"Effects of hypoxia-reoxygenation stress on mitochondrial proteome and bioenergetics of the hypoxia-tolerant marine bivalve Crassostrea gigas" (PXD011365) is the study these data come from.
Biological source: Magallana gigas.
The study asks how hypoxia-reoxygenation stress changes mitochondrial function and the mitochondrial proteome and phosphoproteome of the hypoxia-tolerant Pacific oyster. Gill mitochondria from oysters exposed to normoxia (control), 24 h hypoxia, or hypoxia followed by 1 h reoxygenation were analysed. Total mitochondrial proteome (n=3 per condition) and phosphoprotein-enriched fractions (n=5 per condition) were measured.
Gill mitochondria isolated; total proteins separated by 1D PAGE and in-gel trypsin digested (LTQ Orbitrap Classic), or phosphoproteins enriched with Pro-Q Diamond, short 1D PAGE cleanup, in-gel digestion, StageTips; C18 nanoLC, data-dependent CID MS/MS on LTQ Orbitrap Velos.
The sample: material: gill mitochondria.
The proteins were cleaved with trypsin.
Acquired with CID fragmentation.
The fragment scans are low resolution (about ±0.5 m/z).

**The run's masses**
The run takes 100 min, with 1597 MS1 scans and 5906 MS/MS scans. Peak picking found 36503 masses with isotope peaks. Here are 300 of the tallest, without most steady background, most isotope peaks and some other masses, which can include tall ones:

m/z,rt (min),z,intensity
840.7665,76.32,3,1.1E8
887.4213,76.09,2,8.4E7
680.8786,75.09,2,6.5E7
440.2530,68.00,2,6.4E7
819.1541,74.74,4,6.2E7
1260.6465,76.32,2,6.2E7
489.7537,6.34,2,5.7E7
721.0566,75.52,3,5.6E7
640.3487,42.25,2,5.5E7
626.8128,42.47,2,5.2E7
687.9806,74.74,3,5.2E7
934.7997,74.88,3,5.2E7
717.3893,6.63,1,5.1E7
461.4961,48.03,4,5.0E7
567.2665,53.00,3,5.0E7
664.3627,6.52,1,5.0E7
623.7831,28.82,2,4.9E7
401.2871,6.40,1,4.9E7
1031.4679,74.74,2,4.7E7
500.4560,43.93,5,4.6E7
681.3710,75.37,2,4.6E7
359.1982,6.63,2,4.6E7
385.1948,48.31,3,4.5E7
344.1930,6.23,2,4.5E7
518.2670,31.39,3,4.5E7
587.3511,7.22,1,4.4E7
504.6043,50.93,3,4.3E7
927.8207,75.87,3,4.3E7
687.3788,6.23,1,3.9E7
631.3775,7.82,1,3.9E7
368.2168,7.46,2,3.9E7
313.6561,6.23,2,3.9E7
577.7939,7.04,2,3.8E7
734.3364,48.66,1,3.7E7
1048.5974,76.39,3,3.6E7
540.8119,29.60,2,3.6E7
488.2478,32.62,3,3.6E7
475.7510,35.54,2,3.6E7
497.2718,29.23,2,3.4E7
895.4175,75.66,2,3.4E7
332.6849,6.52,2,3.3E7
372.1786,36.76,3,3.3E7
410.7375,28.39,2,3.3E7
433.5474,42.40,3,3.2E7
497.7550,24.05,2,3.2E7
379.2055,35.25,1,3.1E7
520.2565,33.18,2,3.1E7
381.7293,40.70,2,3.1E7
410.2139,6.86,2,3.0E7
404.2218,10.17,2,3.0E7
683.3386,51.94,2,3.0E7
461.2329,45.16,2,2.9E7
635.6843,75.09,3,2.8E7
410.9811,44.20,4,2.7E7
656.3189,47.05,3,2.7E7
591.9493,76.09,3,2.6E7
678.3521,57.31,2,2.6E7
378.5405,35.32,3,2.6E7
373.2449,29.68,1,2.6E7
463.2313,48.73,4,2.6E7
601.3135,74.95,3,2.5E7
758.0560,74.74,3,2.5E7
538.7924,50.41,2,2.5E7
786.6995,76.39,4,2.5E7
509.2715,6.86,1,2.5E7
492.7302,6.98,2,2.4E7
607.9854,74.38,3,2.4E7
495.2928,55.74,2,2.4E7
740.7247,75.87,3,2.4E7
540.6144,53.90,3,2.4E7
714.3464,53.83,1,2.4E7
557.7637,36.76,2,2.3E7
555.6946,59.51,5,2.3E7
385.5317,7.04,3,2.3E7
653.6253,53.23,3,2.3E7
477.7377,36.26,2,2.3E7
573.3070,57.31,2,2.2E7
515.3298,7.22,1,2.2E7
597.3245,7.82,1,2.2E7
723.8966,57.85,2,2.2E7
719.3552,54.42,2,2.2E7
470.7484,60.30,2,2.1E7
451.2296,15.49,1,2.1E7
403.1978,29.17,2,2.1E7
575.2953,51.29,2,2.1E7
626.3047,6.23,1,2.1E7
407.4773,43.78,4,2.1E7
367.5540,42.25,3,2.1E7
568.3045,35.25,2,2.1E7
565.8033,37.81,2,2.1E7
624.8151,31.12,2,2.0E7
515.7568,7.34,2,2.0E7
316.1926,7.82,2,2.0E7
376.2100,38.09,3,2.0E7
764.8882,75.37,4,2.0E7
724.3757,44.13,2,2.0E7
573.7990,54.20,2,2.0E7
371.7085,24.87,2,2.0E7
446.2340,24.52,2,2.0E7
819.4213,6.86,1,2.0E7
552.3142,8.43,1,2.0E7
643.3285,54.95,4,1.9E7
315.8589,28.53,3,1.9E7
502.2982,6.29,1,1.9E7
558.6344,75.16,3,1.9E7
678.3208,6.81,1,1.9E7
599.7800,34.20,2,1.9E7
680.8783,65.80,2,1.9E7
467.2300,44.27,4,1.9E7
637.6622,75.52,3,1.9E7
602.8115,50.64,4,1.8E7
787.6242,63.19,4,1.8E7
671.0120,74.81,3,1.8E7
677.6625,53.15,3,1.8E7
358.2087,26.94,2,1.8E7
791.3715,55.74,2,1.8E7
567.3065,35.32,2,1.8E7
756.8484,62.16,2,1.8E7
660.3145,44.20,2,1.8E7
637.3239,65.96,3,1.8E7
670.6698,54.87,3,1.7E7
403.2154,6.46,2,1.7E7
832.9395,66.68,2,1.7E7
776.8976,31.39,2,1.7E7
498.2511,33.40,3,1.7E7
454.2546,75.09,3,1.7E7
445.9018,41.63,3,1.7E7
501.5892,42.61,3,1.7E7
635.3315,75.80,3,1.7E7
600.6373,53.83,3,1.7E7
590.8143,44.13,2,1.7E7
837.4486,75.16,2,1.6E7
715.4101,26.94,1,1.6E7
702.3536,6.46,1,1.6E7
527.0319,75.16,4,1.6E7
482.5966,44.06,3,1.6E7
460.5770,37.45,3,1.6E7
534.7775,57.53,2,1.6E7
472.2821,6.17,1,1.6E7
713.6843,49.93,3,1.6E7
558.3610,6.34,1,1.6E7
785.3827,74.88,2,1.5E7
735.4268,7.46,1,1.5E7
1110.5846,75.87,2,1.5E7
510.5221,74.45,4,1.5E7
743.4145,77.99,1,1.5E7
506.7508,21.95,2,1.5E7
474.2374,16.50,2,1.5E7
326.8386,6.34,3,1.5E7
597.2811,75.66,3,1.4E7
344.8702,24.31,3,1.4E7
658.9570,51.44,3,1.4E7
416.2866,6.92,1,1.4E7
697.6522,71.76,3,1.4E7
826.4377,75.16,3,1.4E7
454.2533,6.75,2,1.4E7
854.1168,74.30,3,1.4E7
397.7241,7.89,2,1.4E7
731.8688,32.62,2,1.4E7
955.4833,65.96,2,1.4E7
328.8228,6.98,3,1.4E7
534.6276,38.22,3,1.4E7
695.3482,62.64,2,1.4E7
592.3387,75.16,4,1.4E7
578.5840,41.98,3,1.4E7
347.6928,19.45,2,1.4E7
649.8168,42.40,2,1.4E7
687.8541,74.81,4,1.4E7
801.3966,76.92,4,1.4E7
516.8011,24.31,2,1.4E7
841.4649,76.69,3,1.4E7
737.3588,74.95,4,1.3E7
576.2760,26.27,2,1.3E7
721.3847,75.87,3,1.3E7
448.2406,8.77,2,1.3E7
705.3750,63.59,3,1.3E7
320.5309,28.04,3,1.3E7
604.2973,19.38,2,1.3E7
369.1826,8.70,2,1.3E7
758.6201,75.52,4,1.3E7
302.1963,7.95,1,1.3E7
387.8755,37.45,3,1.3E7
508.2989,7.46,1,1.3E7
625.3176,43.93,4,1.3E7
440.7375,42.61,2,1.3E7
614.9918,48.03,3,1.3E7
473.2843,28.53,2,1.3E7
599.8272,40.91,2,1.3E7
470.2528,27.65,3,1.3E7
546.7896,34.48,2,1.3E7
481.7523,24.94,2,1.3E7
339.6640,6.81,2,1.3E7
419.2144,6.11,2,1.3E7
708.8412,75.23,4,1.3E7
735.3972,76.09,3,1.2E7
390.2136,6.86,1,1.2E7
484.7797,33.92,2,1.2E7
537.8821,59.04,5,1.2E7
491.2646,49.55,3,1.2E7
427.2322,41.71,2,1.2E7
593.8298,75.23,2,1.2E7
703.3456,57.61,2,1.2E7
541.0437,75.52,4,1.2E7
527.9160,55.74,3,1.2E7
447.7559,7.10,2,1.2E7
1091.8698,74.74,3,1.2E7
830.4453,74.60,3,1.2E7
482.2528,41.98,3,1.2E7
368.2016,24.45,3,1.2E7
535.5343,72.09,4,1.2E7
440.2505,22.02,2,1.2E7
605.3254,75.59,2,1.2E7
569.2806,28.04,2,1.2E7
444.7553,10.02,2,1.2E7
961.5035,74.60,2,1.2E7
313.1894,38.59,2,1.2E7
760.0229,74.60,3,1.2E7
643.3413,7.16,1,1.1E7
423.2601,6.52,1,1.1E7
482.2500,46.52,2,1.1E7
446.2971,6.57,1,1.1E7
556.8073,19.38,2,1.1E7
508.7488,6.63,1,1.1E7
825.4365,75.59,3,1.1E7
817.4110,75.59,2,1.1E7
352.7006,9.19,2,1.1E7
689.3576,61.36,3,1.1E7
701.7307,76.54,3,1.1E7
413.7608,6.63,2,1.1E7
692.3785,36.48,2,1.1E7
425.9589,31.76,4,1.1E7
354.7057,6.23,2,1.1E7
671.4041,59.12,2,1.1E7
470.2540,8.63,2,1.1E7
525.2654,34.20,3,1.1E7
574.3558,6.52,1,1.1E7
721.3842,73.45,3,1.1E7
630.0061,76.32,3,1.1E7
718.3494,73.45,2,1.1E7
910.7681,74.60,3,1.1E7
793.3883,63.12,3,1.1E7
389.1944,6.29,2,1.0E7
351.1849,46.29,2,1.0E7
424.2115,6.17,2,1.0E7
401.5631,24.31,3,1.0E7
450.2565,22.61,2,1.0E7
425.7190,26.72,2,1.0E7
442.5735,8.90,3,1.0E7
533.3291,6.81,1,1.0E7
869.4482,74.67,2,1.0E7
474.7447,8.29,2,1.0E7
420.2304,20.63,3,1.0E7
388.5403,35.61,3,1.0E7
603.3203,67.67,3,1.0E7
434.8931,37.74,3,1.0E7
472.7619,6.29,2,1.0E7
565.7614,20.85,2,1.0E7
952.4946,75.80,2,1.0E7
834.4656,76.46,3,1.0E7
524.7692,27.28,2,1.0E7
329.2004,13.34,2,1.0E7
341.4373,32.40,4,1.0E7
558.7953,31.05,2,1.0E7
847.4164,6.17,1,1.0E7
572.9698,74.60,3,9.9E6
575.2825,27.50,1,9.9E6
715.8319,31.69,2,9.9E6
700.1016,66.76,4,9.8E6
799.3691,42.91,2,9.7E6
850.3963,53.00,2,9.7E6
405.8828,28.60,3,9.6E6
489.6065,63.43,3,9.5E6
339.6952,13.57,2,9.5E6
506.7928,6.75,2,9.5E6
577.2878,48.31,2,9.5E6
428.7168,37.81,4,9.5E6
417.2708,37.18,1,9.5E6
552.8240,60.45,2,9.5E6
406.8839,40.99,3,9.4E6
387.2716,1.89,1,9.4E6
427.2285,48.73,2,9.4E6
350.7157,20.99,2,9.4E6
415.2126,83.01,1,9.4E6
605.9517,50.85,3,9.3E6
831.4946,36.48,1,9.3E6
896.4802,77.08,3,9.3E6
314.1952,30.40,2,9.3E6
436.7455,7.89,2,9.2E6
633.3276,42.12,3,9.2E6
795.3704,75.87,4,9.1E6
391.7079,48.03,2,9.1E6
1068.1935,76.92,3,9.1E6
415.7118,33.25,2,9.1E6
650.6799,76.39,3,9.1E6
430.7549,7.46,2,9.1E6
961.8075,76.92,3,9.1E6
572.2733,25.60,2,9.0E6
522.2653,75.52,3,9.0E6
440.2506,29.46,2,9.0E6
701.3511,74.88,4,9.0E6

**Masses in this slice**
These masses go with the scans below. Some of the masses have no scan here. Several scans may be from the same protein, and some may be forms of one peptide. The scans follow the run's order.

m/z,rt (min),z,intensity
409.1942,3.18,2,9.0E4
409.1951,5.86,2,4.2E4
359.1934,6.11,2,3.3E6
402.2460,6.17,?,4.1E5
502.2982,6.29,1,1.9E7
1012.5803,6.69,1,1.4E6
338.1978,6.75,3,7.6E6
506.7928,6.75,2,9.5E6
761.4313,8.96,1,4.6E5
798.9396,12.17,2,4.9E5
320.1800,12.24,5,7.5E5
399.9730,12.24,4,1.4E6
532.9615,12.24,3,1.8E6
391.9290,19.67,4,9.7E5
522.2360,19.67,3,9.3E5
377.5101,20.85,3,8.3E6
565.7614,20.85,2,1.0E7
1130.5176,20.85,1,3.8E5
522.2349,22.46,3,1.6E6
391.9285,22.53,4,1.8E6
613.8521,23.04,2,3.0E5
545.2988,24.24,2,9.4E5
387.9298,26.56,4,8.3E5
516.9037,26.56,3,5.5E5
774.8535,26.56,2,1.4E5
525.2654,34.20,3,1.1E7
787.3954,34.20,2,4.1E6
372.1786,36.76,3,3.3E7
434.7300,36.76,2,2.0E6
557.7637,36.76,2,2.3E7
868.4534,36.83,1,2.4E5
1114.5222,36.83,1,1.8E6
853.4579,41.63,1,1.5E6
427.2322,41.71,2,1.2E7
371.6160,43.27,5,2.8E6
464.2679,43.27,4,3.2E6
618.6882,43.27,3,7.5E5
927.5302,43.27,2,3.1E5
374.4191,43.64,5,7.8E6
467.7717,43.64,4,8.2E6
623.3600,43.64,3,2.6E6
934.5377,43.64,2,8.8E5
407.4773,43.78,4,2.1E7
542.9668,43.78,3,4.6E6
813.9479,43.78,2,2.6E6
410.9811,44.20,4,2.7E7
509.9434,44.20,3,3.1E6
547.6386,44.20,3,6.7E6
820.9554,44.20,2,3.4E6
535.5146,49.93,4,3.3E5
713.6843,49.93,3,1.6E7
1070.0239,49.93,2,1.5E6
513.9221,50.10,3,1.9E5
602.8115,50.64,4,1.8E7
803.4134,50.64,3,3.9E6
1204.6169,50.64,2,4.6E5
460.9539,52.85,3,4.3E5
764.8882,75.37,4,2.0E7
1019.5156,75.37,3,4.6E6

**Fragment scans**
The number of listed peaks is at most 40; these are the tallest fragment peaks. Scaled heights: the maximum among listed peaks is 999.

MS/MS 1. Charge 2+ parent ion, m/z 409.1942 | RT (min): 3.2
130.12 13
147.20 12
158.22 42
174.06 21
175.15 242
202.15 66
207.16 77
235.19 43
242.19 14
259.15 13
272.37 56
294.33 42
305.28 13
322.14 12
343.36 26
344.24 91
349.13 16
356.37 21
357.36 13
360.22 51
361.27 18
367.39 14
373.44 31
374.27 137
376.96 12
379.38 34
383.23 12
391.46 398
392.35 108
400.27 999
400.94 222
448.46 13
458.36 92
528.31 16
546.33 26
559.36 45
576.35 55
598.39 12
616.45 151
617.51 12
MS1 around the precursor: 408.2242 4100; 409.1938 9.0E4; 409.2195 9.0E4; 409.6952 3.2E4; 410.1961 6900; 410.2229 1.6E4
Fragment assignments: {"y1-NH3": 158.22, "a2": 174.06, "y1": 175.15, "b2": 202.15, "y2": 272.37, "b4": 360.22, "b4+i": 361.27, "parent-H2O²⁺": 400.27, "y4": 458.36, "b6": 546.33, "y5": 559.36, "y6": 616.45, "y6+i": 617.51}
Match: NSGTGEPR
ID confidence: 99%
From: SHSP domain-containing protein (A0A8W8IZC7, Magallana gigas)

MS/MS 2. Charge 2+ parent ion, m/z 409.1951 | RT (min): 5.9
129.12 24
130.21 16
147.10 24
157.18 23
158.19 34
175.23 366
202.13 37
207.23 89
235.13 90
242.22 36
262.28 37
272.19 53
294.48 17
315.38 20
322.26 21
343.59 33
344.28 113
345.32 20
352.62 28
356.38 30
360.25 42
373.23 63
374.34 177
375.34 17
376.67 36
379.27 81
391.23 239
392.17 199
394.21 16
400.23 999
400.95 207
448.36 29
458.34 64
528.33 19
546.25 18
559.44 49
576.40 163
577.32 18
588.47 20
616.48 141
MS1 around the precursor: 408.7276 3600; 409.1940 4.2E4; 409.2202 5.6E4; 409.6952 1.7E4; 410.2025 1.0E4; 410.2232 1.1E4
The same precursor as scan 1, but 3 min later. Shared peaks include that scan's b2, b4, y1, y2, y4, y5 and y6.
Fragment assignments: {"y1-H2O": 157.18, "y1-NH3": 158.19, "y1": 175.23, "b2": 202.13, "b3-NH3": 242.22, "y2": 272.19, "b4": 360.25, "parent-H2O²⁺": 400.23, "y4": 458.34, "y5": 559.44, "y6": 616.48}
Match: NSGTGEPR
ID confidence: 99%
From: SHSP domain-containing protein (A0A8W8IZC7, Magallana gigas)

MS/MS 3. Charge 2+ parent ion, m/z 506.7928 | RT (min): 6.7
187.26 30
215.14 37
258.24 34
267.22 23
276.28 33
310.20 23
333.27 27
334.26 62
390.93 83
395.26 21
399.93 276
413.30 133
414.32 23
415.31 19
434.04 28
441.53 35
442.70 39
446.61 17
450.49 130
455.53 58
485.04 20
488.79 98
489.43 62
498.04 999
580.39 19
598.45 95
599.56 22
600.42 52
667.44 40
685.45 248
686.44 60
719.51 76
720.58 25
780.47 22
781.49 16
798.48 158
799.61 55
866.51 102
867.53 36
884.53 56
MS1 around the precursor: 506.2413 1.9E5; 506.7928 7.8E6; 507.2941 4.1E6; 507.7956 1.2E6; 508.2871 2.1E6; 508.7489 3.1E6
Fragment assignments: {"a2": 187.26, "b2": 215.14, "y2-H2O": 258.24, "y2": 276.28, "b3-H2O": 310.20, "y7-H2O²⁺": 390.93, "y3-H2O": 395.26, "y7²⁺": 399.93, "y3": 413.30, "y3+i": 414.32, "b4": 415.31, "y8²⁺": 450.49, "parent-H2O²⁺": 498.04, "y5-H2O": 580.39, "y5": 598.45, "y5+i": 599.56, "b6": 600.42, "y6-H2O": 667.44, "y6": 685.45, "y6+i": 686.44, "b7-H2O": 719.51, "y7-H2O": 780.47, "y7": 798.48, "y7+i": 799.61, "b8": 866.51, "b8+i": 867.53}
Match: LTISGKHEK
ID confidence: 99%
From: SHSP domain-containing protein (A0A8W8IZC7, Magallana gigas)

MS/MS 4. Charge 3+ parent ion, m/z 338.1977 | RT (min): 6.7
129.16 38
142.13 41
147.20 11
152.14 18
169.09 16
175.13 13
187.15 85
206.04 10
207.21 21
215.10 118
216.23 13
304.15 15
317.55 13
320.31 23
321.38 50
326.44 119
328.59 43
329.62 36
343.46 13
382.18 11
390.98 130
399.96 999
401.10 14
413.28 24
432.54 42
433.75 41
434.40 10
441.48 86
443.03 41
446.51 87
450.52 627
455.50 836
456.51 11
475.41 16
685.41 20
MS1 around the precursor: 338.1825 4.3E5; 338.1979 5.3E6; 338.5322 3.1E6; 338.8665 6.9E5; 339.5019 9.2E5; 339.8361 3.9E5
Same neutral mass as scan 3, in a different charge state and at about the same time. Recurring here: that scan's b2, y3, y6, y7²⁺ and y8²⁺.
Fragment assignments: {"y1-H2O": 129.16, "a2": 187.15, "y3²⁺": 207.21, "b2": 215.10, "y7-H2O²⁺": 390.98, "y7²⁺": 399.96, "y3": 413.28, "y8-H2O²⁺": 441.48, "y8²⁺": 450.52, "y6": 685.41}
Match: LTISGKHEK
ID confidence: 95%
From: SHSP domain-containing protein (A0A8W8IZC7, Magallana gigas)

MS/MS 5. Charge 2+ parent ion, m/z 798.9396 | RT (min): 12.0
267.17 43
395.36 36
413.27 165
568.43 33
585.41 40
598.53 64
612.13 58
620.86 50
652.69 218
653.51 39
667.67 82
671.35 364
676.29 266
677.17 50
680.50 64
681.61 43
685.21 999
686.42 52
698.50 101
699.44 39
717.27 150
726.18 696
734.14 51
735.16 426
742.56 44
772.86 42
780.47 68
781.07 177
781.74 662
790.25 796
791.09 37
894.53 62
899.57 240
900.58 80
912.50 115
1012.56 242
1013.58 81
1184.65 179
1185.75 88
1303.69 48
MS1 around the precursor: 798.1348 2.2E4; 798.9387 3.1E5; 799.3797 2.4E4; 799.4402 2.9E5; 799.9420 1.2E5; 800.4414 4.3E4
Relative to scan 3, the neutral mass is about 584.29 Da heavier. Shared peaks include scan 3's y3 and y5. Moved by the same mass, divided by the ion's charge: that scan's b6 to 1184.65 (b11 here), y8²⁺ to 742.56 (y13²⁺ here).
Fragment assignments: {"y3-H2O": 395.36, "y3": 413.27, "b5-NH3": 568.43, "b5": 585.41, "y5": 598.53, "b6-H2O": 680.50, "y12²⁺ or y6": 685.21, "b6": 698.50, "b6+i": 699.44, "b13²⁺": 726.18, "y13²⁺": 742.56, "y7-H2O": 780.47, "parent-H2O²⁺": 790.25, "b8-H2O": 894.53, "y8": 899.57, "y8+i": 900.58, "b8": 912.50, "y9": 1012.56, "y9+i": 1013.58, "b11": 1184.65, "b11+i": 1185.75, "b12-H2O": 1303.69}
Match: IDNNKLTISGKHEK
ID confidence: 99%
From: SHSP domain-containing protein (A0A8W8IZC7, Magallana gigas)

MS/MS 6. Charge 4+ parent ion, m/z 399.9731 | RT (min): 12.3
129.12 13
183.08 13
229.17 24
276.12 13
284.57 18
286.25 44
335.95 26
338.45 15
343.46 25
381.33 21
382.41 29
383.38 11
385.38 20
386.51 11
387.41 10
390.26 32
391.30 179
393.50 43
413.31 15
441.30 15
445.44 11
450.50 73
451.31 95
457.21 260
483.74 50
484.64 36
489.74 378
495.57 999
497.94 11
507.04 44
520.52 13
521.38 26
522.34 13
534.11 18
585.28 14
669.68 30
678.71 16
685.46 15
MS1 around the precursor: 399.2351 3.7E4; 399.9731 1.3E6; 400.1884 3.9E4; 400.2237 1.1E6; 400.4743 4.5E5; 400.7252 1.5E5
Fragment assignments: {"b2": 229.17, "y8²⁺": 450.50, "y12-H2O³⁺ or y12-NH3³⁺": 451.31, "b4 or y12³⁺": 457.21, "y13-H2O³⁺ or y13-NH3³⁺": 489.74, "y13³⁺": 495.57, "y9²⁺": 507.04}
Match: IDNNKLTISGKHEK
ID confidence: 99%
From: SHSP domain-containing protein (A0A8W8IZC7, Magallana gigas)

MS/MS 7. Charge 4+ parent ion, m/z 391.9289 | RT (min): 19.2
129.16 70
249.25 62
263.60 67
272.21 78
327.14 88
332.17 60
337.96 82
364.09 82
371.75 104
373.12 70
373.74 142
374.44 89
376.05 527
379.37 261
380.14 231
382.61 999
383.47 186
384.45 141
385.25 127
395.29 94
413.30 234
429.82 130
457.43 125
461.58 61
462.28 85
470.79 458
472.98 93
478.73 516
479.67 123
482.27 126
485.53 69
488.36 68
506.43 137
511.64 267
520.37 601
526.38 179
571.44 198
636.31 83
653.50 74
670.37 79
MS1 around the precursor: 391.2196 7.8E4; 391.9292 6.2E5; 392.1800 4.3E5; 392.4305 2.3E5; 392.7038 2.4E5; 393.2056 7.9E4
Fragment assignments: {"y1-H2O": 129.16, "y4²⁺": 263.60, "y3-H2O": 395.29, "y3": 413.30, "y10³⁺": 429.82, "b7-H2O²⁺": 461.58, "b7²⁺": 470.79, "b8²⁺": 520.37, "y4": 526.38}
Match: M[+15.9949]MRDM[+15.9949]ENVLEHK
ID confidence: 40%
Also possible: MM[+15.9949]RDM[+15.9949]ENVLEHK, probability 35%; M[+15.9949]M[+15.9949]RDMENVLEHK, probability 15%
Positional isomers that this scan does not fully resolve.
From: SHSP domain-containing protein (A0A8W8IZC7, Magallana gigas)

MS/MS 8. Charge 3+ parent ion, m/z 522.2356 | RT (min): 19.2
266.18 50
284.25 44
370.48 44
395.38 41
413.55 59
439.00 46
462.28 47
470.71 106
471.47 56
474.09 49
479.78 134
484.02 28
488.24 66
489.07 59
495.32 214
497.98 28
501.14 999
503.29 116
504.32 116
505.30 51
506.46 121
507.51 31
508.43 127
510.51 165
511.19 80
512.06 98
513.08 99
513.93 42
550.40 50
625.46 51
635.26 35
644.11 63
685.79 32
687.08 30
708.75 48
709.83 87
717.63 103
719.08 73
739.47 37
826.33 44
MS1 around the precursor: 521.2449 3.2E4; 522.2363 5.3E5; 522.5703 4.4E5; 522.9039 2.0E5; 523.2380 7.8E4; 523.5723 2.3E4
Fragment assignments: {"y2": 284.25, "y6²⁺": 370.48, "y3-H2O": 395.38, "b7²⁺": 470.71, "y8²⁺ or y4-H2O": 508.43, "b4": 550.40, "y5": 625.46, "y10²⁺": 644.11, "b11²⁺": 709.83, "y11²⁺": 717.63, "y6": 739.47, "b6": 826.33}
Match: MM[+15.9949]RDM[+15.9949]ENVLEHK
ID confidence: 60%
Also possible: M[+15.9949]MRDM[+15.9949]ENVLEHK, probability 35%; M[+15.9949]M[+15.9949]RDMENVLEHK, probability 5%
Positional isomers that this scan does not fully resolve.
From: SHSP domain-containing protein (A0A8W8IZC7, Magallana gigas)

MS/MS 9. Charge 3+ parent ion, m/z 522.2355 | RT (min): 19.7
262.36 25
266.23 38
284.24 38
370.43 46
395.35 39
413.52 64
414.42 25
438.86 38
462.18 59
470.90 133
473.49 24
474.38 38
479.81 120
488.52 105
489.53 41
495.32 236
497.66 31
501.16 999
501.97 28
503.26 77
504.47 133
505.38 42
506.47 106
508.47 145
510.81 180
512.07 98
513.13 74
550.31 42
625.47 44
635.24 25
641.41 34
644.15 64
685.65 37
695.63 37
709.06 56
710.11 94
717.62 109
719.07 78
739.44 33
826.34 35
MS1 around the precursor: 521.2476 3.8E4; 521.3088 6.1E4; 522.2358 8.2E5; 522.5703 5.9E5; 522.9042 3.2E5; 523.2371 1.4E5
Fragment assignments: {"y2-H2O": 266.23, "y2": 284.24, "y6²⁺": 370.43, "y3-H2O": 395.35, "b7²⁺": 470.90, "y8²⁺ or y4-H2O": 508.47, "b4": 550.31, "y5": 625.47, "b10²⁺": 641.41, "b11²⁺": 710.11, "y6": 739.44, "b6": 826.34}
Match: M[+15.9949]MRDM[+15.9949]ENVLEHK
ID confidence: 45%
Also possible: MM[+15.9949]RDM[+15.9949]ENVLEHK, probability 45%
Positional isomers that this scan does not fully resolve.
From: SHSP domain-containing protein (A0A8W8IZC7, Magallana gigas)

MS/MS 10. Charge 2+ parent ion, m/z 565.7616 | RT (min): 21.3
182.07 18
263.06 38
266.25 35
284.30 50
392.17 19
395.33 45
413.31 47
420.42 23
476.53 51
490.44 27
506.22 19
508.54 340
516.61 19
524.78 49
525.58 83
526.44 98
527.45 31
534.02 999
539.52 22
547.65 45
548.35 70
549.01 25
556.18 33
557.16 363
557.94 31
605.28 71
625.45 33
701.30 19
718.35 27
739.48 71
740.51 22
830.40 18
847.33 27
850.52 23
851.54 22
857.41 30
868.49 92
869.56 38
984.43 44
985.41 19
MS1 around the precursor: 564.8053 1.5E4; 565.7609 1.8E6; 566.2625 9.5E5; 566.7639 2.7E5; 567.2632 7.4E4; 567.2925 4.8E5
Fragment assignments: {"b2": 263.06, "y2-H2O": 266.25, "y2": 284.30, "b3": 392.17, "y3-H2O": 395.33, "y3": 413.31, "b4": 506.22, "y8²⁺": 508.54, "y4": 526.44, "y4+i": 527.45, "parent-H2O²⁺": 557.16, "b5": 605.28, "y5": 625.45, "b6-NH3": 701.30, "b6": 718.35, "y6": 739.48, "y6+i": 740.51, "b7-NH3": 830.40, "b7": 847.33, "y7-H2O": 850.52, "y7": 868.49, "y7+i": 869.56, "b8": 984.43, "b8+i": 985.41}
Match: DM[+15.9949]ENVLEHK
ID confidence: 99%
From: SHSP domain-containing protein (A0A8W8IZC7, Magallana gigas)

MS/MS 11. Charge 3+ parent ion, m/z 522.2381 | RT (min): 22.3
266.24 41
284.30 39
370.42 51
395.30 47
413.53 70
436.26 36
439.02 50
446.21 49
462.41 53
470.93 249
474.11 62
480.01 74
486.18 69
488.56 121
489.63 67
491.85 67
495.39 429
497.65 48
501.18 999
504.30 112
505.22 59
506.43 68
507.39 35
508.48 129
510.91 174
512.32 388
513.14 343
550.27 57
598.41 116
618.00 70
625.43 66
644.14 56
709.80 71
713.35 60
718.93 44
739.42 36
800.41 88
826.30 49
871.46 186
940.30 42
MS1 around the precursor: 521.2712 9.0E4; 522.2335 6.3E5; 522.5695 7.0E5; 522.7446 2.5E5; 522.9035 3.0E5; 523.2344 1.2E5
Against scan 10, the neutral mass is about 434.18 Da heavier. Shared peaks include scan 10's y2, y5, y6 and y8²⁺. Moved by the same mass: scan 10's b3 to 826.30 (b6 here), b4 to 940.30 (b7 here).
Fragment assignments: {"y2-H2O": 266.24, "y2": 284.30, "y6²⁺": 370.42, "y3-H2O": 395.30, "b7²⁺": 470.93, "y8²⁺": 508.48, "b4": 550.27, "y5": 625.43, "y10²⁺": 644.14, "b11²⁺": 709.80, "y6": 739.42, "b6": 826.30, "b7": 940.30}
Match: MM[+15.9949]RDM[+15.9949]ENVLEHK
ID confidence: 75%
Also possible: M[+15.9949]MRDM[+15.9949]ENVLEHK, probability 20%
Positional isomers that this scan does not fully resolve.
From: SHSP domain-containing protein (A0A8W8IZC7, Magallana gigas)

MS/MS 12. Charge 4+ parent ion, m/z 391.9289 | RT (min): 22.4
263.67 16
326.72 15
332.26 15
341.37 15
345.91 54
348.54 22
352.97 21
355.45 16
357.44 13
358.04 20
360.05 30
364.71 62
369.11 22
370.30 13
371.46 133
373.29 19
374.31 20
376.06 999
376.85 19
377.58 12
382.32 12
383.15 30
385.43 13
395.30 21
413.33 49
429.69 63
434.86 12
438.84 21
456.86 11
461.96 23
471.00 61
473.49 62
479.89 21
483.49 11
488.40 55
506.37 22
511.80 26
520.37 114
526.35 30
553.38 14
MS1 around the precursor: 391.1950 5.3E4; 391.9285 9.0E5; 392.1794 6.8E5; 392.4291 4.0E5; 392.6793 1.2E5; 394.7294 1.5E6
Fragment assignments: {"y3": 413.33, "b8²⁺": 520.37, "y4": 526.35}
Match: M[+15.9949]M[+15.9949]RDMENVLEHK
ID confidence: 35%
Also possible: M[+15.9949]MRDM[+15.9949]ENVLEHK, probability 30%; MM[+15.9949]RDM[+15.9949]ENVLEHK, probability 25%
Positional isomers that this scan does not fully resolve.
From: SHSP domain-containing protein (A0A8W8IZC7, Magallana gigas)

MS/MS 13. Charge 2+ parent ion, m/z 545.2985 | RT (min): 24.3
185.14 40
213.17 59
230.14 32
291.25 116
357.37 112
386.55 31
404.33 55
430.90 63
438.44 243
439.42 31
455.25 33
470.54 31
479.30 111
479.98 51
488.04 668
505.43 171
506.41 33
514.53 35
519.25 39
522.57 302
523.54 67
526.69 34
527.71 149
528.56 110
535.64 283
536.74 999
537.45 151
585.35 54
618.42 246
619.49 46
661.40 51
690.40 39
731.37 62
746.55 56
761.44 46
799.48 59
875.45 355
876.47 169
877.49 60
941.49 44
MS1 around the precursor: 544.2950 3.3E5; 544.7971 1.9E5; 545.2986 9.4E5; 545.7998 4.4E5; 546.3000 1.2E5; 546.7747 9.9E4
Fragment assignments: {"b2-NH3": 213.17, "b2": 230.14, "y3": 291.25, "y4": 404.33, "y8²⁺": 430.90, "b4-NH3": 455.25, "y9²⁺": 488.04, "y5": 505.43, "y5+i": 506.41, "parent-H2O²⁺": 536.74, "b5": 585.35, "y6": 618.42, "y6+i": 619.49, "y7": 746.55, "b7": 799.48}
Match: DNNKLTISGK
ID confidence: 99%
From: SHSP domain-containing protein (A0A8W8IZC7, Magallana gigas)

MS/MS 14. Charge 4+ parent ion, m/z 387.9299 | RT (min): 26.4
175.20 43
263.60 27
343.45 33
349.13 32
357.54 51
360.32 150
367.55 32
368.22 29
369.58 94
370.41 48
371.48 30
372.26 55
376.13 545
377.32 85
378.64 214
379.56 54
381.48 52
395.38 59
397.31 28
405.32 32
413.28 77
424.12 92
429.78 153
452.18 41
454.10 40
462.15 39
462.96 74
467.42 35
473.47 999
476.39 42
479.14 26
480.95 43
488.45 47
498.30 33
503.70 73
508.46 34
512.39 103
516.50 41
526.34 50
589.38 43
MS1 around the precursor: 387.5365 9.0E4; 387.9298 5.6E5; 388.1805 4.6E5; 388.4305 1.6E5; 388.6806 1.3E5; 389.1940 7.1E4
Fragment assignments: {"y3": 413.28, "y10³⁺": 429.78, "y11³⁺": 473.47, "b8²⁺": 512.39, "y4": 526.34}
Match: MMRDM[+15.9949]ENVLEHK
ID confidence: 45%
Also possible: M[+15.9949]MRDMENVLEHK, probability 30%; MM[+15.9949]RDMENVLEHK, probability 25%
Positional isomers that this scan does not fully resolve.
From: SHSP domain-containing protein (A0A8W8IZC7, Magallana gigas)

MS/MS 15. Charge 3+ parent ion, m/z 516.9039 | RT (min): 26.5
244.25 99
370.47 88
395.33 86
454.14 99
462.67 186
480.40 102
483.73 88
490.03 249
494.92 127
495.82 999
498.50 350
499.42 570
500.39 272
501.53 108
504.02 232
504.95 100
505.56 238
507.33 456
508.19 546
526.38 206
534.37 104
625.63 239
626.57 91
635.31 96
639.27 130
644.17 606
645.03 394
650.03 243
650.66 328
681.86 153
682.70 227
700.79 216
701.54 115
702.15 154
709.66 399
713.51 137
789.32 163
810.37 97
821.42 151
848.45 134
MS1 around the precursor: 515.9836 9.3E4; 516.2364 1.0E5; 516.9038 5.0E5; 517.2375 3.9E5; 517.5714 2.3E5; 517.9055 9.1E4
Compared with scan 10, this peptide measures about 418.18 Da heavier. The peaks in common include that scan's y4 and y8²⁺. Shifted by that mass: that scan's b3 to 810.37 (b6 here).
Fragment assignments: {"y6²⁺": 370.47, "b7²⁺": 462.67, "y8²⁺": 508.19, "y4": 526.38, "b4": 534.37, "y10²⁺": 644.17, "b11²⁺": 702.15, "y11²⁺": 709.66, "b6": 810.37}
Match: MMRDM[+15.9949]ENVLEHK
ID confidence: 90%
Also possible: MM[+15.9949]RDMENVLEHK, probability 5%
Positional isomers that this scan does not fully resolve.
From: SHSP domain-containing protein (A0A8W8IZC7, Magallana gigas)

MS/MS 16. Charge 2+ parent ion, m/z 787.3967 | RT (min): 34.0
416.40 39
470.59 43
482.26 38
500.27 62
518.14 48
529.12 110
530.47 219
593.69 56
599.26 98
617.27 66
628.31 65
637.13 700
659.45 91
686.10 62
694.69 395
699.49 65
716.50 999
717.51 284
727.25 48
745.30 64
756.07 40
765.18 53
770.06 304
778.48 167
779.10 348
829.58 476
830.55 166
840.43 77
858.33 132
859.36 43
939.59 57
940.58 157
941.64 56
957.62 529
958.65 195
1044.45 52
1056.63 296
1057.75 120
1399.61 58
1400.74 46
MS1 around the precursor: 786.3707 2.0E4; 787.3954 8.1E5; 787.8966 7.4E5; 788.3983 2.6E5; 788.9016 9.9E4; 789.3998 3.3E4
Fragment assignments: {"y3": 416.40, "b5-H2O": 500.27, "b5": 518.14, "y9²⁺": 529.12, "y4": 530.47, "y10²⁺": 593.69, "b6-H2O": 599.26, "b6": 617.27, "y11²⁺": 637.13, "y5": 659.45, "y12²⁺": 694.69, "y6-NH3": 699.49, "y6": 716.50, "y6+i": 717.51, "b7-H2O": 727.25, "b7": 745.30, "parent-H2O²⁺": 778.48, "y7": 829.58, "y7+i": 830.55, "b8-H2O": 840.43, "b8": 858.33, "b8+i": 859.36, "y8-H2O": 939.59, "y8-NH3": 940.58, "y8-NH3+i": 941.64, "y8": 957.62, "y8+i": 958.65, "b10": 1044.45, "y9": 1056.63, "y9+i": 1057.75, "b13": 1399.61, "b13+i": 1400.74}
Match: GEDSEVQIGENKLR
ID confidence: 99%
From: SHSP domain-containing protein (A0A8W8IZC7, Magallana gigas)

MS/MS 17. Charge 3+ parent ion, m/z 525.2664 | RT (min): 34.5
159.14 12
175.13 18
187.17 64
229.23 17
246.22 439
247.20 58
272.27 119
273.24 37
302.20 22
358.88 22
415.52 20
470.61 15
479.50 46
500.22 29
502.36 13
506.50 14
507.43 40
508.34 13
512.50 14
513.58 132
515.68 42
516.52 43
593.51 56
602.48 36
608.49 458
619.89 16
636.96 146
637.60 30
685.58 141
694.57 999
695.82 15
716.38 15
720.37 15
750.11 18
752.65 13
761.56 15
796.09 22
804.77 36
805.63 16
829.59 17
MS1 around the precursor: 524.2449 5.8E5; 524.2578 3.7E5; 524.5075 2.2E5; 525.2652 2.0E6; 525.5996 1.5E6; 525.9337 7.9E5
The same neutral mass as scan 16, in a different charge state and at about the same time. The peaks in common include scan 16's y10²⁺, y11²⁺ and y12²⁺.
Fragment assignments: {"b2": 187.17, "b3": 302.20, "y6²⁺": 358.88, "y8²⁺": 479.50, "b5-H2O": 500.22, "y4-NH3 or b10-H2O²⁺": 513.58, "y10²⁺": 593.51, "y11²⁺": 636.96, "y12-H2O²⁺": 685.58, "y12²⁺": 694.57}
Match: GEDSEVQIGENKLR
ID confidence: 99%
From: SHSP domain-containing protein (A0A8W8IZC7, Magallana gigas)

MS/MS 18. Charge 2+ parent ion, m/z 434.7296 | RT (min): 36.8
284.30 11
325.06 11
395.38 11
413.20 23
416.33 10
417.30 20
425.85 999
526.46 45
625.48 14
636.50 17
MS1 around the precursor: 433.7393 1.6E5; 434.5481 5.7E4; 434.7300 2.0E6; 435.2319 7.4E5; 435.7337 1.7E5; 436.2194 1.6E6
Against scan 10, the neutral mass is about 262.06 Da lighter. The peaks in common include scan 10's y2, y3 and y4.
Fragment assignments: {"y2": 284.30, "y3": 413.20, "parent-H2O²⁺": 425.85, "y4": 526.46}
Match: ENVLEHK
ID confidence: 95%
From: SHSP domain-containing protein (A0A8W8IZC7, Magallana gigas)

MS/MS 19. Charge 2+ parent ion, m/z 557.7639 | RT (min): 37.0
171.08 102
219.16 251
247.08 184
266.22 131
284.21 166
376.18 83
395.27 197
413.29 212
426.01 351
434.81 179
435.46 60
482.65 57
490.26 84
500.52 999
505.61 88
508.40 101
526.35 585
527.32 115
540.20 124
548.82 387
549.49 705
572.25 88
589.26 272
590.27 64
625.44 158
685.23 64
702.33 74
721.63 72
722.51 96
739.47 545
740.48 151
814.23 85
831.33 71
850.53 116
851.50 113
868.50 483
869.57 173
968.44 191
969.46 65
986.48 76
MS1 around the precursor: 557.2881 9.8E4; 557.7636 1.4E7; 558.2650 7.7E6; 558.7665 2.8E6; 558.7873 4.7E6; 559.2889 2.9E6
Compared with scan 10, this peptide measures about 16.00 Da lighter. Recurring here: that scan's y2, y3, y4, y5, y6 and y7. Moved by the same mass: that scan's b2 to 247.08, b3 to 376.18, b4 to 490.26, b5 to 589.26, b6 to 702.33.
Fragment assignments: {"a2": 219.16, "b2": 247.08, "y2-H2O": 266.22, "y2": 284.21, "b3": 376.18, "y3-H2O": 395.27, "y3": 413.29, "y7-H2O²⁺": 426.01, "y7²⁺": 434.81, "b4": 490.26, "y8²⁺": 500.52, "y4-H2O": 508.40, "y4": 526.35, "y4+i": 527.32, "parent-H2O²⁺": 548.82, "b5-NH3": 572.25, "b5": 589.26, "b5+i": 590.27, "y5": 625.44, "b6-NH3": 685.23, "b6": 702.33, "y6-H2O": 721.63, "y6-NH3": 722.51, "y6": 739.47, "y6+i": 740.48, "b7": 831.33, "y7-H2O": 850.53, "y7": 868.50, "y7+i": 869.57, "b8": 968.44, "b8+i": 969.46}
Match: DMENVLEHK
ID confidence: 99%
From: SHSP domain-containing protein (A0A8W8IZC7, Magallana gigas)

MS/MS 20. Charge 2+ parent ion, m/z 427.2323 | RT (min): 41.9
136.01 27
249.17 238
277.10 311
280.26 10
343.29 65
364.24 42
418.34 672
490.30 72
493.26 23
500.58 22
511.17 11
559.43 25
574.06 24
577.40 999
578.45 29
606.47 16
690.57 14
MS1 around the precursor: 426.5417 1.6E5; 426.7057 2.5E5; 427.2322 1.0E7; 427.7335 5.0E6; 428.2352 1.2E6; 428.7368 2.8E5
Fragment assignments: {"a2": 249.17, "b2": 277.10, "y3": 343.29, "b3": 364.24, "parent-H2O²⁺": 418.34, "y4": 490.30, "b4-H2O": 493.26, "y5-H2O": 559.43, "y5": 577.40, "y5+i": 578.45}
Match: YLSFPAR
ID confidence: 99%
From: SHSP domain-containing protein (A0A8W8IZC7, Magallana gigas)

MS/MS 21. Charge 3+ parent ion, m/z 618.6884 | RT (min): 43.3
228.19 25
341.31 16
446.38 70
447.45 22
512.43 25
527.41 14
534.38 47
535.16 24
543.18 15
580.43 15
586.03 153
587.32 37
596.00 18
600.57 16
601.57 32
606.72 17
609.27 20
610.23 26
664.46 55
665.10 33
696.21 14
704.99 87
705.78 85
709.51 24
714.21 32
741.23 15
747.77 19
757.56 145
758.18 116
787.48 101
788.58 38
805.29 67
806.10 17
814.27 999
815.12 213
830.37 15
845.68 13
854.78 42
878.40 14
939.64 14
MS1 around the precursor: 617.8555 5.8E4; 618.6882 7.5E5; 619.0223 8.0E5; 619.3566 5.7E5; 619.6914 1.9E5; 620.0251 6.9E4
Fragment assignments: {"y4": 446.38, "y4+i": 447.45, "b9²⁺": 534.38, "y15³⁺": 586.03, "b12²⁺ or y12-H2O²⁺": 704.99, "y12²⁺": 714.21, "y13²⁺": 757.56, "y7": 787.48, "y7+i": 788.58, "y14²⁺": 814.27, "b15²⁺": 854.78}
Match: VKLSVHQFKPEDISVK
ID confidence: 99%
From: a variant or close relative of SHSP domain-containing protein (A0A8W8IZC7, Magallana gigas)

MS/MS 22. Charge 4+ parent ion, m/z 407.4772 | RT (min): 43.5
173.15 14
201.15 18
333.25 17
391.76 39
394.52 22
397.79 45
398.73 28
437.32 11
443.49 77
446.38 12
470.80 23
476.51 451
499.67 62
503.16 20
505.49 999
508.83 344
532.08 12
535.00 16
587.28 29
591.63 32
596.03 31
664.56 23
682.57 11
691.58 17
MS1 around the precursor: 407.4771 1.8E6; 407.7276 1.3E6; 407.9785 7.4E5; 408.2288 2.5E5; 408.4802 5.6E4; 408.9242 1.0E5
Fragment assignments: {"y7²⁺": 394.52, "y10³⁺": 397.79, "y11³⁺": 443.49, "y12³⁺": 476.51, "y13³⁺": 505.49, "b10²⁺": 591.63, "y10²⁺": 596.03, "y11²⁺": 664.56}
Match: LSVHQFKPEDISVK
ID confidence: 99%
From: a variant or close relative of SHSP domain-containing protein (A0A8W8IZC7, Magallana gigas)

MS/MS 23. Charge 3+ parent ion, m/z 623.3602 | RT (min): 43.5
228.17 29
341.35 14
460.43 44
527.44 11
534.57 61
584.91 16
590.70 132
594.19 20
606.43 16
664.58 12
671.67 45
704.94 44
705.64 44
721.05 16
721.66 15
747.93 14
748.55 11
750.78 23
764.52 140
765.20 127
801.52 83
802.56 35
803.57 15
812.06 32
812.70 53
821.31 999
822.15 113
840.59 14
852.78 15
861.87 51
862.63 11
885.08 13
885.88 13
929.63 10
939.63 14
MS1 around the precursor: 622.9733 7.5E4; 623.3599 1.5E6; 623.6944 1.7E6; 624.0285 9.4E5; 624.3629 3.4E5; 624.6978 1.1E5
Fragment assignments: {"y4": 460.43, "b9²⁺": 534.57, "y15³⁺": 590.70, "y11²⁺": 671.67, "b12²⁺": 704.94, "y13²⁺ or a7": 764.52, "y7": 801.52, "y7+i": 802.56, "y14²⁺": 821.31, "b15²⁺": 861.87, "y8": 929.63, "b8": 939.63}
Match: VKLSVHQFKPEDITVK
ID confidence: 99%
From: SHSP domain-containing protein (A0A8W8IZC7, Magallana gigas)

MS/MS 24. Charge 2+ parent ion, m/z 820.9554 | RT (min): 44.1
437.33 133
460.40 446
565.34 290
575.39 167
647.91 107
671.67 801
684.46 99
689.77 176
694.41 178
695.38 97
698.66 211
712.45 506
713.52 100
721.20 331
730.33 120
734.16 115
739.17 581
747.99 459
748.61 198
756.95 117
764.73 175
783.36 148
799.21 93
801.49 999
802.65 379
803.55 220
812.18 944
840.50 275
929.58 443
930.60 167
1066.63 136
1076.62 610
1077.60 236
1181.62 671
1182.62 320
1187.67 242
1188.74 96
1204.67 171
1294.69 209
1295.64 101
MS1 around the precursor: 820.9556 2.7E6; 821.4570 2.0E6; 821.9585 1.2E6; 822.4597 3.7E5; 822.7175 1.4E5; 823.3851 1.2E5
Relative to scan 23, this peptide measures about 227.16 Da lighter. The peaks in common include that scan's y4, y7, y8 and y11²⁺. Shifted by that mass, divided by the ion's charge: that scan's b8 to 712.45 (b6 here), b15²⁺ to 747.99 (b13²⁺ here).
Fragment assignments: {"b4": 437.33, "y4": 460.40, "b5": 565.34, "y5": 575.39, "b11²⁺": 647.91, "y11²⁺": 671.67, "a6": 684.46, "b6-H2O": 694.41, "b6": 712.45, "b6+i": 713.52, "y12²⁺": 721.20, "b13²⁺": 747.99, "y13²⁺": 764.73, "y7-H2O": 783.36, "y7": 801.49, "y7+i": 802.65, "parent-H2O²⁺": 812.18, "b7": 840.50, "y8": 929.58, "y8+i": 930.60, "b9": 1066.63, "y9": 1076.62, "y9+i": 1077.60, "b10": 1181.62, "b10+i": 1182.62, "y10-NH3": 1187.67, "y10-NH3+i": 1188.74, "y10": 1204.67, "b11": 1294.69, "b11+i": 1295.64}
Match: LSVHQFKPEDITVK
ID confidence: 99%
From: SHSP domain-containing protein (A0A8W8IZC7, Magallana gigas)

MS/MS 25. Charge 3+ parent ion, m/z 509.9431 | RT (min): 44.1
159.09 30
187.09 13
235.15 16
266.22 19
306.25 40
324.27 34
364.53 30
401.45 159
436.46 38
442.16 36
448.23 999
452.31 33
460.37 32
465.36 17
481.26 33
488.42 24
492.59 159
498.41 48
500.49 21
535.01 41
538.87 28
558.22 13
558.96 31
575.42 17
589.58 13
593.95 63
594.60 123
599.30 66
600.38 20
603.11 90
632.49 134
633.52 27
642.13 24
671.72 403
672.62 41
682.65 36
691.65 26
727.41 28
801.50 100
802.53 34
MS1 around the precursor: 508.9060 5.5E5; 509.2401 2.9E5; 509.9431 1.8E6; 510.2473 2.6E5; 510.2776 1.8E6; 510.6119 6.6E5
Compared with scan 24, this peptide measures about 113.09 Da lighter. The two peak together, so the shorter may have broken off the longer in the ion source. Recurring here: scan 24's y4, y5, y7 and y11²⁺. Shifted by that mass, divided by the ion's charge: that scan's b4 to 324.27 (b3 here), b5 to 452.31 (b4 here), b6 to 599.30 (b5 here), b7 to 727.41 (b6 here), b13²⁺ to 691.65 (b12²⁺ here).
Fragment assignments: {"a2": 159.09, "b3-H2O": 306.25, "b3": 324.27, "y7²⁺": 401.45, "y11³⁺": 448.23, "b4": 452.31, "y4": 460.37, "b9²⁺": 535.01, "y9²⁺": 538.87, "y5": 575.42, "y10-NH3²⁺": 594.60, "b5": 599.30, "b5+i": 600.38, "y10²⁺": 603.11, "y11²⁺": 671.72, "b12²⁺": 691.65, "b6": 727.41, "y7": 801.50, "y7+i": 802.53}
Match: SVHQFKPEDITVK
ID confidence: 99%
From: SHSP domain-containing protein (A0A8W8IZC7, Magallana gigas)

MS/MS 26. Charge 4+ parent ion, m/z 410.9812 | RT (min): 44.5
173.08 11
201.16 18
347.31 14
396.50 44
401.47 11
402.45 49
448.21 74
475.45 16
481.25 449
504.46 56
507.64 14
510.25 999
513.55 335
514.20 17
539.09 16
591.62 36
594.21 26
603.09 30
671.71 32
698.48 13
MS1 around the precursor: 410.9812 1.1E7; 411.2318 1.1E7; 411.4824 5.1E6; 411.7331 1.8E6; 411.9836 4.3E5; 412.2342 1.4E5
Relative to scan 25, this peptide measures about 113.09 Da heavier. The two peak together, so the shorter may have broken off the longer in the ion source. Recurring here: that scan's y10²⁺, y11²⁺ and y11³⁺. Shifted by that mass, divided by the ion's charge: that scan's b9²⁺ to 591.62 (b10²⁺ here).
Fragment assignments: {"y10³⁺": 402.45, "y11³⁺": 448.21, "y12³⁺": 481.25, "y13³⁺": 510.25, "b10²⁺": 591.62, "y10²⁺": 603.09, "y11²⁺": 671.71}
Match: LSVHQFKPEDITVK
ID confidence: 99%
From: SHSP domain-containing protein (A0A8W8IZC7, Magallana gigas)

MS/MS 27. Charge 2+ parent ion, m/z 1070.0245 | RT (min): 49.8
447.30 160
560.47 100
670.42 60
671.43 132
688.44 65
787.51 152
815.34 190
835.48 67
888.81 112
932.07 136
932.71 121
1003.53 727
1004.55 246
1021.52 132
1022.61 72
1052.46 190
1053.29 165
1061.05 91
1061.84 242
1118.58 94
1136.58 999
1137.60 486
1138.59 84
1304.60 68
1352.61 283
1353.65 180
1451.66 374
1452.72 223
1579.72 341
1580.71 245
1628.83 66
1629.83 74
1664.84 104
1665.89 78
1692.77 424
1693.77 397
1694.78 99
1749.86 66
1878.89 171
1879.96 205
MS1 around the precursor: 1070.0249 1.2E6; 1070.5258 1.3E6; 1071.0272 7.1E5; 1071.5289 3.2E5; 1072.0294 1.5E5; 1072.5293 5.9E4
Fragment assignments: {"y4": 447.30, "y6-H2O": 670.42, "y6-NH3": 671.43, "y6": 688.44, "y7": 787.51, "y15²⁺": 815.34, "b7": 835.48, "y16²⁺": 888.81, "y17²⁺": 932.07, "y9": 1003.53, "y9+i": 1004.55, "b9": 1021.52, "b9+i": 1022.61, "parent-H2O²⁺": 1061.05, "parent-NH3²⁺": 1061.84, "y10": 1118.58, "b10": 1136.58, "b10+i": 1137.60, "y12": 1304.60, "b12": 1352.61, "b12+i": 1353.65, "b13": 1451.66, "b13+i": 1452.72, "b14": 1579.72, "b14+i": 1580.71, "y15": 1628.83, "y15+i": 1629.83, "a15": 1664.84, "b15": 1692.77, "b15+i": 1693.77, "b16": 1749.86, "b17": 1878.89, "b17+i": 1879.96}
Match: YLSFPARGEDSEVQIGENK
ID confidence: 99%
From: SHSP domain-containing protein (A0A8W8IZC7, Magallana gigas)

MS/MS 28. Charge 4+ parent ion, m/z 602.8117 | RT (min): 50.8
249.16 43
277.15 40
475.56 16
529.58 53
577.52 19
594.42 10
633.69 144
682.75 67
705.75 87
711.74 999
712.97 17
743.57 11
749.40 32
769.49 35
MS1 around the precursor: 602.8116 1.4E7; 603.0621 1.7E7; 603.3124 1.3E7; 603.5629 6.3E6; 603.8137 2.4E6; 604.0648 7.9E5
Fragment assignments: {"a2": 249.16, "b2": 277.15, "y17³⁺": 633.69, "y18³⁺": 682.75, "y19-H2O³⁺ or y19-NH3³⁺": 705.75, "y19³⁺": 711.74, "y20³⁺": 749.40}
Match: YLSFPARGEDSEVQIGENKLR
ID confidence: 90%
From: SHSP domain-containing protein (A0A8W8IZC7, Magallana gigas)

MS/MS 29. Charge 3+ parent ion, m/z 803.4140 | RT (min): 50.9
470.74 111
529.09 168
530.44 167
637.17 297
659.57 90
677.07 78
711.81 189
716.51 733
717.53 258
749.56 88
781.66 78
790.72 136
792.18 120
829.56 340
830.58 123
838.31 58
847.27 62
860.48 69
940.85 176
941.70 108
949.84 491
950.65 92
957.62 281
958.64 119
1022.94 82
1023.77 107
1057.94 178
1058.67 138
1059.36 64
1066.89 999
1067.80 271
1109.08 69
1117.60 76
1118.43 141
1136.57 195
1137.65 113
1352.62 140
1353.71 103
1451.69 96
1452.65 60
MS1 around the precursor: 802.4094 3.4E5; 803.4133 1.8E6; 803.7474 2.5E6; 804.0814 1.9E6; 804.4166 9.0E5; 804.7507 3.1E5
Compared with scan 27, the neutral mass is about 269.19 Da heavier. The peaks in common include scan 27's b10, b12 and b13. Moved by the same mass, divided by the ion's charge: that scan's y4 to 716.51 (y6 here), y6 to 957.62 (y8 here), y15²⁺ to 949.84 (y17²⁺ here), y16²⁺ to 1022.94 (y18²⁺ here), y17²⁺ to 1066.89 (y19²⁺ here).
Fragment assignments: {"y9²⁺": 529.09, "y4": 530.44, "y11²⁺": 637.17, "y5": 659.57, "y19³⁺": 711.81, "y6": 716.51, "y6+i": 717.53, "b14-H2O²⁺": 781.66, "b14²⁺": 790.72, "y7": 829.56, "y7+i": 830.58, "b15²⁺": 847.27, "y17²⁺": 949.84, "y8": 957.62, "y8+i": 958.64, "y18²⁺": 1022.94, "y19²⁺": 1066.89, "b20²⁺": 1117.60, "b10": 1136.57, "b10+i": 1137.65, "b12": 1352.62, "b12+i": 1353.71, "b13": 1451.69, "b13+i": 1452.65}
Match: YLSFPARGEDSEVQIGENKLR
ID confidence: 99%
From: SHSP domain-containing protein (A0A8W8IZC7, Magallana gigas)

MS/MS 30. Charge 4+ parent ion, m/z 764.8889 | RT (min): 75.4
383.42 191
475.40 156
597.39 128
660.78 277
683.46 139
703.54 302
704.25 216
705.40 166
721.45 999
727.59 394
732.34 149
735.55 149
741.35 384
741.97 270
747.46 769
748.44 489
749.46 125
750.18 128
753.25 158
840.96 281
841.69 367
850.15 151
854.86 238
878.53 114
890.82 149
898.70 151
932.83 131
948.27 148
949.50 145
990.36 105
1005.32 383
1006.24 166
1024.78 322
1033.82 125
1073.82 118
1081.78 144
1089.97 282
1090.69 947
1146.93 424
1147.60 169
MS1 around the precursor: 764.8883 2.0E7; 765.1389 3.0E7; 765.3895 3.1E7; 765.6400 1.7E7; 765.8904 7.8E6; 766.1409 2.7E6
Fragment assignments: {"b6²⁺ or y7²⁺": 383.42, "b8²⁺": 475.40, "y5": 597.39, "b6-H2O or y7-H2O": 747.46, "b14²⁺": 854.86, "y8 or b7": 878.53, "b17²⁺": 990.36, "b18-H2O²⁺": 1024.78, "b18²⁺": 1033.82, "y20²⁺ or b19²⁺": 1089.97, "y21²⁺ or b20²⁺": 1146.93, "y11-H2O": 1147.60}
Match: DHQRVELAPWNDVFSPSSILPASFTSR
ID confidence: 99%
From: a variant or close relative of SHSP domain-containing protein (A0A8W8IZC7, Magallana gigas)

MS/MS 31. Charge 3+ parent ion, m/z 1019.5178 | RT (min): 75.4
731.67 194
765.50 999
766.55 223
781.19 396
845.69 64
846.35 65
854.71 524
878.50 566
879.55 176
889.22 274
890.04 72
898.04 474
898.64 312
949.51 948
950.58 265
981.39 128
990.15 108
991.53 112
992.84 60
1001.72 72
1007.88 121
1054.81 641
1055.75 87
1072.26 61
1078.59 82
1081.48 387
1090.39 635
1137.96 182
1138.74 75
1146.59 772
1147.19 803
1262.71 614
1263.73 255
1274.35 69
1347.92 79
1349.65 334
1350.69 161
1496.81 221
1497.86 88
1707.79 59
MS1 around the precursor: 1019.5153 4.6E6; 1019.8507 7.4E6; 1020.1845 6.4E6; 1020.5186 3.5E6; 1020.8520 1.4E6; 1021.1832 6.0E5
Fragment assignments: {"b12²⁺": 731.67, "y7": 765.50, "y7+i": 766.55, "b13²⁺": 781.19, "b14-H2O²⁺": 845.69, "b14²⁺": 854.71, "y8 or b7": 878.50, "b15-H2O²⁺": 889.22, "b15²⁺": 898.04, "b8": 949.51, "b8+i": 950.58, "b17²⁺": 990.15, "y9": 991.53, "y19²⁺": 1054.81, "y10": 1078.59, "y20²⁺ or b19²⁺": 1090.39, "y21²⁺ or b20²⁺": 1146.59, "y12": 1262.71, "y12+i": 1263.73, "b23²⁺": 1274.35, "b24²⁺": 1347.92, "y13": 1349.65, "y13+i": 1350.69, "y14": 1496.81, "y14+i": 1497.86, "b14": 1707.79}
Match: DHQRVELAPWNDVFSPSSILPASFTSR
ID confidence: 99%
From: a variant or close relative of SHSP domain-containing protein (A0A8W8IZC7, Magallana gigas)

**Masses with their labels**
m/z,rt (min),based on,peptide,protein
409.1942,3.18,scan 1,NSGTGEPR,SHSP domain-containing protein (A0A8W8IZC7)
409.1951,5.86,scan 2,NSGTGEPR,SHSP domain-containing protein (A0A8W8IZC7)
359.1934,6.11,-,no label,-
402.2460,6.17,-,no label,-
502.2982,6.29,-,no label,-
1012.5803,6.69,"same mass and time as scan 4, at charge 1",LTISGKHEK,SHSP domain-containing protein (A0A8W8IZC7)
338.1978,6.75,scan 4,LTISGKHEK,SHSP domain-containing protein (A0A8W8IZC7)
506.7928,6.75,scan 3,LTISGKHEK,SHSP domain-containing protein (A0A8W8IZC7)
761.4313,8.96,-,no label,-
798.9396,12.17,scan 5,IDNNKLTISGKHEK,SHSP domain-containing protein (A0A8W8IZC7)
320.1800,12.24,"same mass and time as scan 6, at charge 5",IDNNKLTISGKHEK,SHSP domain-containing protein (A0A8W8IZC7)
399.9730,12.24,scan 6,IDNNKLTISGKHEK,SHSP domain-containing protein (A0A8W8IZC7)
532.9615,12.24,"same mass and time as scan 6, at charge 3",IDNNKLTISGKHEK,SHSP domain-containing protein (A0A8W8IZC7)
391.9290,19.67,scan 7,M[+15.9949]MRDM[+15.9949]ENVLEHK (site uncertain),SHSP domain-containing protein (A0A8W8IZC7)
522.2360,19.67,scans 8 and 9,MM[+15.9949]RDM[+15.9949]ENVLEHK (site uncertain),SHSP domain-containing protein (A0A8W8IZC7)
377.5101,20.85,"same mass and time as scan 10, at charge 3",DM[+15.9949]ENVLEHK,SHSP domain-containing protein (A0A8W8IZC7)
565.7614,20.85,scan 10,DM[+15.9949]ENVLEHK,SHSP domain-containing protein (A0A8W8IZC7)
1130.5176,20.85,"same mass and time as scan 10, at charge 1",DM[+15.9949]ENVLEHK,SHSP domain-containing protein (A0A8W8IZC7)
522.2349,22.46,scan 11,MM[+15.9949]RDM[+15.9949]ENVLEHK (site uncertain),SHSP domain-containing protein (A0A8W8IZC7)
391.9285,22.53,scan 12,M[+15.9949]M[+15.9949]RDMENVLEHK (site uncertain),SHSP domain-containing protein (A0A8W8IZC7)
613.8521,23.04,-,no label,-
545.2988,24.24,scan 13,DNNKLTISGK,SHSP domain-containing protein (A0A8W8IZC7)
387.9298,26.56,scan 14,MMRDM[+15.9949]ENVLEHK (site uncertain),SHSP domain-containing protein (A0A8W8IZC7)
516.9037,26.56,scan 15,MMRDM[+15.9949]ENVLEHK (site uncertain),SHSP domain-containing protein (A0A8W8IZC7)
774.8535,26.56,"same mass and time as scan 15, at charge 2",MMRDM[+15.9949]ENVLEHK (site uncertain),SHSP domain-containing protein (A0A8W8IZC7)
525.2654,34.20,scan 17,GEDSEVQIGENKLR,SHSP domain-containing protein (A0A8W8IZC7)
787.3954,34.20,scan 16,GEDSEVQIGENKLR,SHSP domain-containing protein (A0A8W8IZC7)
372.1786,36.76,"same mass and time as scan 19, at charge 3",DMENVLEHK,SHSP domain-containing protein (A0A8W8IZC7)
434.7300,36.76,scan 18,ENVLEHK,SHSP domain-containing protein (A0A8W8IZC7)
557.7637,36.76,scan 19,DMENVLEHK,SHSP domain-containing protein (A0A8W8IZC7)
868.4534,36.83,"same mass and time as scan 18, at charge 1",ENVLEHK,SHSP domain-containing protein (A0A8W8IZC7)
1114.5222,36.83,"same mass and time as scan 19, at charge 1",DMENVLEHK,SHSP domain-containing protein (A0A8W8IZC7)
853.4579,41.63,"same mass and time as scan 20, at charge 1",YLSFPAR,SHSP domain-containing protein (A0A8W8IZC7)
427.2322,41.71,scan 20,YLSFPAR,SHSP domain-containing protein (A0A8W8IZC7)
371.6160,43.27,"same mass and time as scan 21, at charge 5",VKLSVHQFKPEDISVK,a variant or close relative of SHSP domain-containing protein (A0A8W8IZC7)
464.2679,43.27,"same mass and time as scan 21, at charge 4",VKLSVHQFKPEDISVK,a variant or close relative of SHSP domain-containing protein (A0A8W8IZC7)
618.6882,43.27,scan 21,VKLSVHQFKPEDISVK,a variant or close relative of SHSP domain-containing protein (A0A8W8IZC7)
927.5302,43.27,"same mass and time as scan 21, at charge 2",VKLSVHQFKPEDISVK,a variant or close relative of SHSP domain-containing protein (A0A8W8IZC7)
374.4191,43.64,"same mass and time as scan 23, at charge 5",VKLSVHQFKPEDITVK,SHSP domain-containing protein (A0A8W8IZC7)
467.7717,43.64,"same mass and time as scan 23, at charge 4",VKLSVHQFKPEDITVK,SHSP domain-containing protein (A0A8W8IZC7)
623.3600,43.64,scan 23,VKLSVHQFKPEDITVK,SHSP domain-containing protein (A0A8W8IZC7)
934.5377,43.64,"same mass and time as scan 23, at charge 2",VKLSVHQFKPEDITVK,SHSP domain-containing protein (A0A8W8IZC7)
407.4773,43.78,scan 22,LSVHQFKPEDISVK,a variant or close relative of SHSP domain-containing protein (A0A8W8IZC7)
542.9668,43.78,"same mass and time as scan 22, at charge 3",LSVHQFKPEDISVK,a variant or close relative of SHSP domain-containing protein (A0A8W8IZC7)
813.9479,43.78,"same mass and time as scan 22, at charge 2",LSVHQFKPEDISVK,a variant or close relative of SHSP domain-containing protein (A0A8W8IZC7)
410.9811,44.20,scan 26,LSVHQFKPEDITVK,SHSP domain-containing protein (A0A8W8IZC7)
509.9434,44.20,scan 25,SVHQFKPEDITVK,SHSP domain-containing protein (A0A8W8IZC7)
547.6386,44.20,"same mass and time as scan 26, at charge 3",LSVHQFKPEDITVK,SHSP domain-containing protein (A0A8W8IZC7)
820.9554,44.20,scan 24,LSVHQFKPEDITVK,SHSP domain-containing protein (A0A8W8IZC7)
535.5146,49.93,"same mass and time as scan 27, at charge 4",YLSFPARGEDSEVQIGENK,SHSP domain-containing protein (A0A8W8IZC7)
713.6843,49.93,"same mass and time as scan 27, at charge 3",YLSFPARGEDSEVQIGENK,SHSP domain-containing protein (A0A8W8IZC7)
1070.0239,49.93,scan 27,YLSFPARGEDSEVQIGENK,SHSP domain-containing protein (A0A8W8IZC7)
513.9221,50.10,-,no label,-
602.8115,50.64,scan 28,YLSFPARGEDSEVQIGENKLR,SHSP domain-containing protein (A0A8W8IZC7)
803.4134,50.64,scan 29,YLSFPARGEDSEVQIGENKLR,SHSP domain-containing protein (A0A8W8IZC7)
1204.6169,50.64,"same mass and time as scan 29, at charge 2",YLSFPARGEDSEVQIGENKLR,SHSP domain-containing protein (A0A8W8IZC7)
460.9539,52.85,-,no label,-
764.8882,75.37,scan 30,DHQRVELAPWNDVFSPSSILPASFTSR,a variant or close relative of SHSP domain-containing protein (A0A8W8IZC7)
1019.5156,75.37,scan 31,DHQRVELAPWNDVFSPSSILPASFTSR,a variant or close relative of SHSP domain-containing protein (A0A8W8IZC7)

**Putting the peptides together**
- Scans 1, 2, 3, 4, 5, 6, 7, 8, 9, 10, 11, 12, 13, 14, 15, 16, 17, 18, 19, 20, 21, 22, 23, 24, 25, 26, 27, 28, 29, 30 and 31: 17 peptides of SHSP domain-containing protein (A0A8W8IZC7, Magallana gigas) or of its close relatives.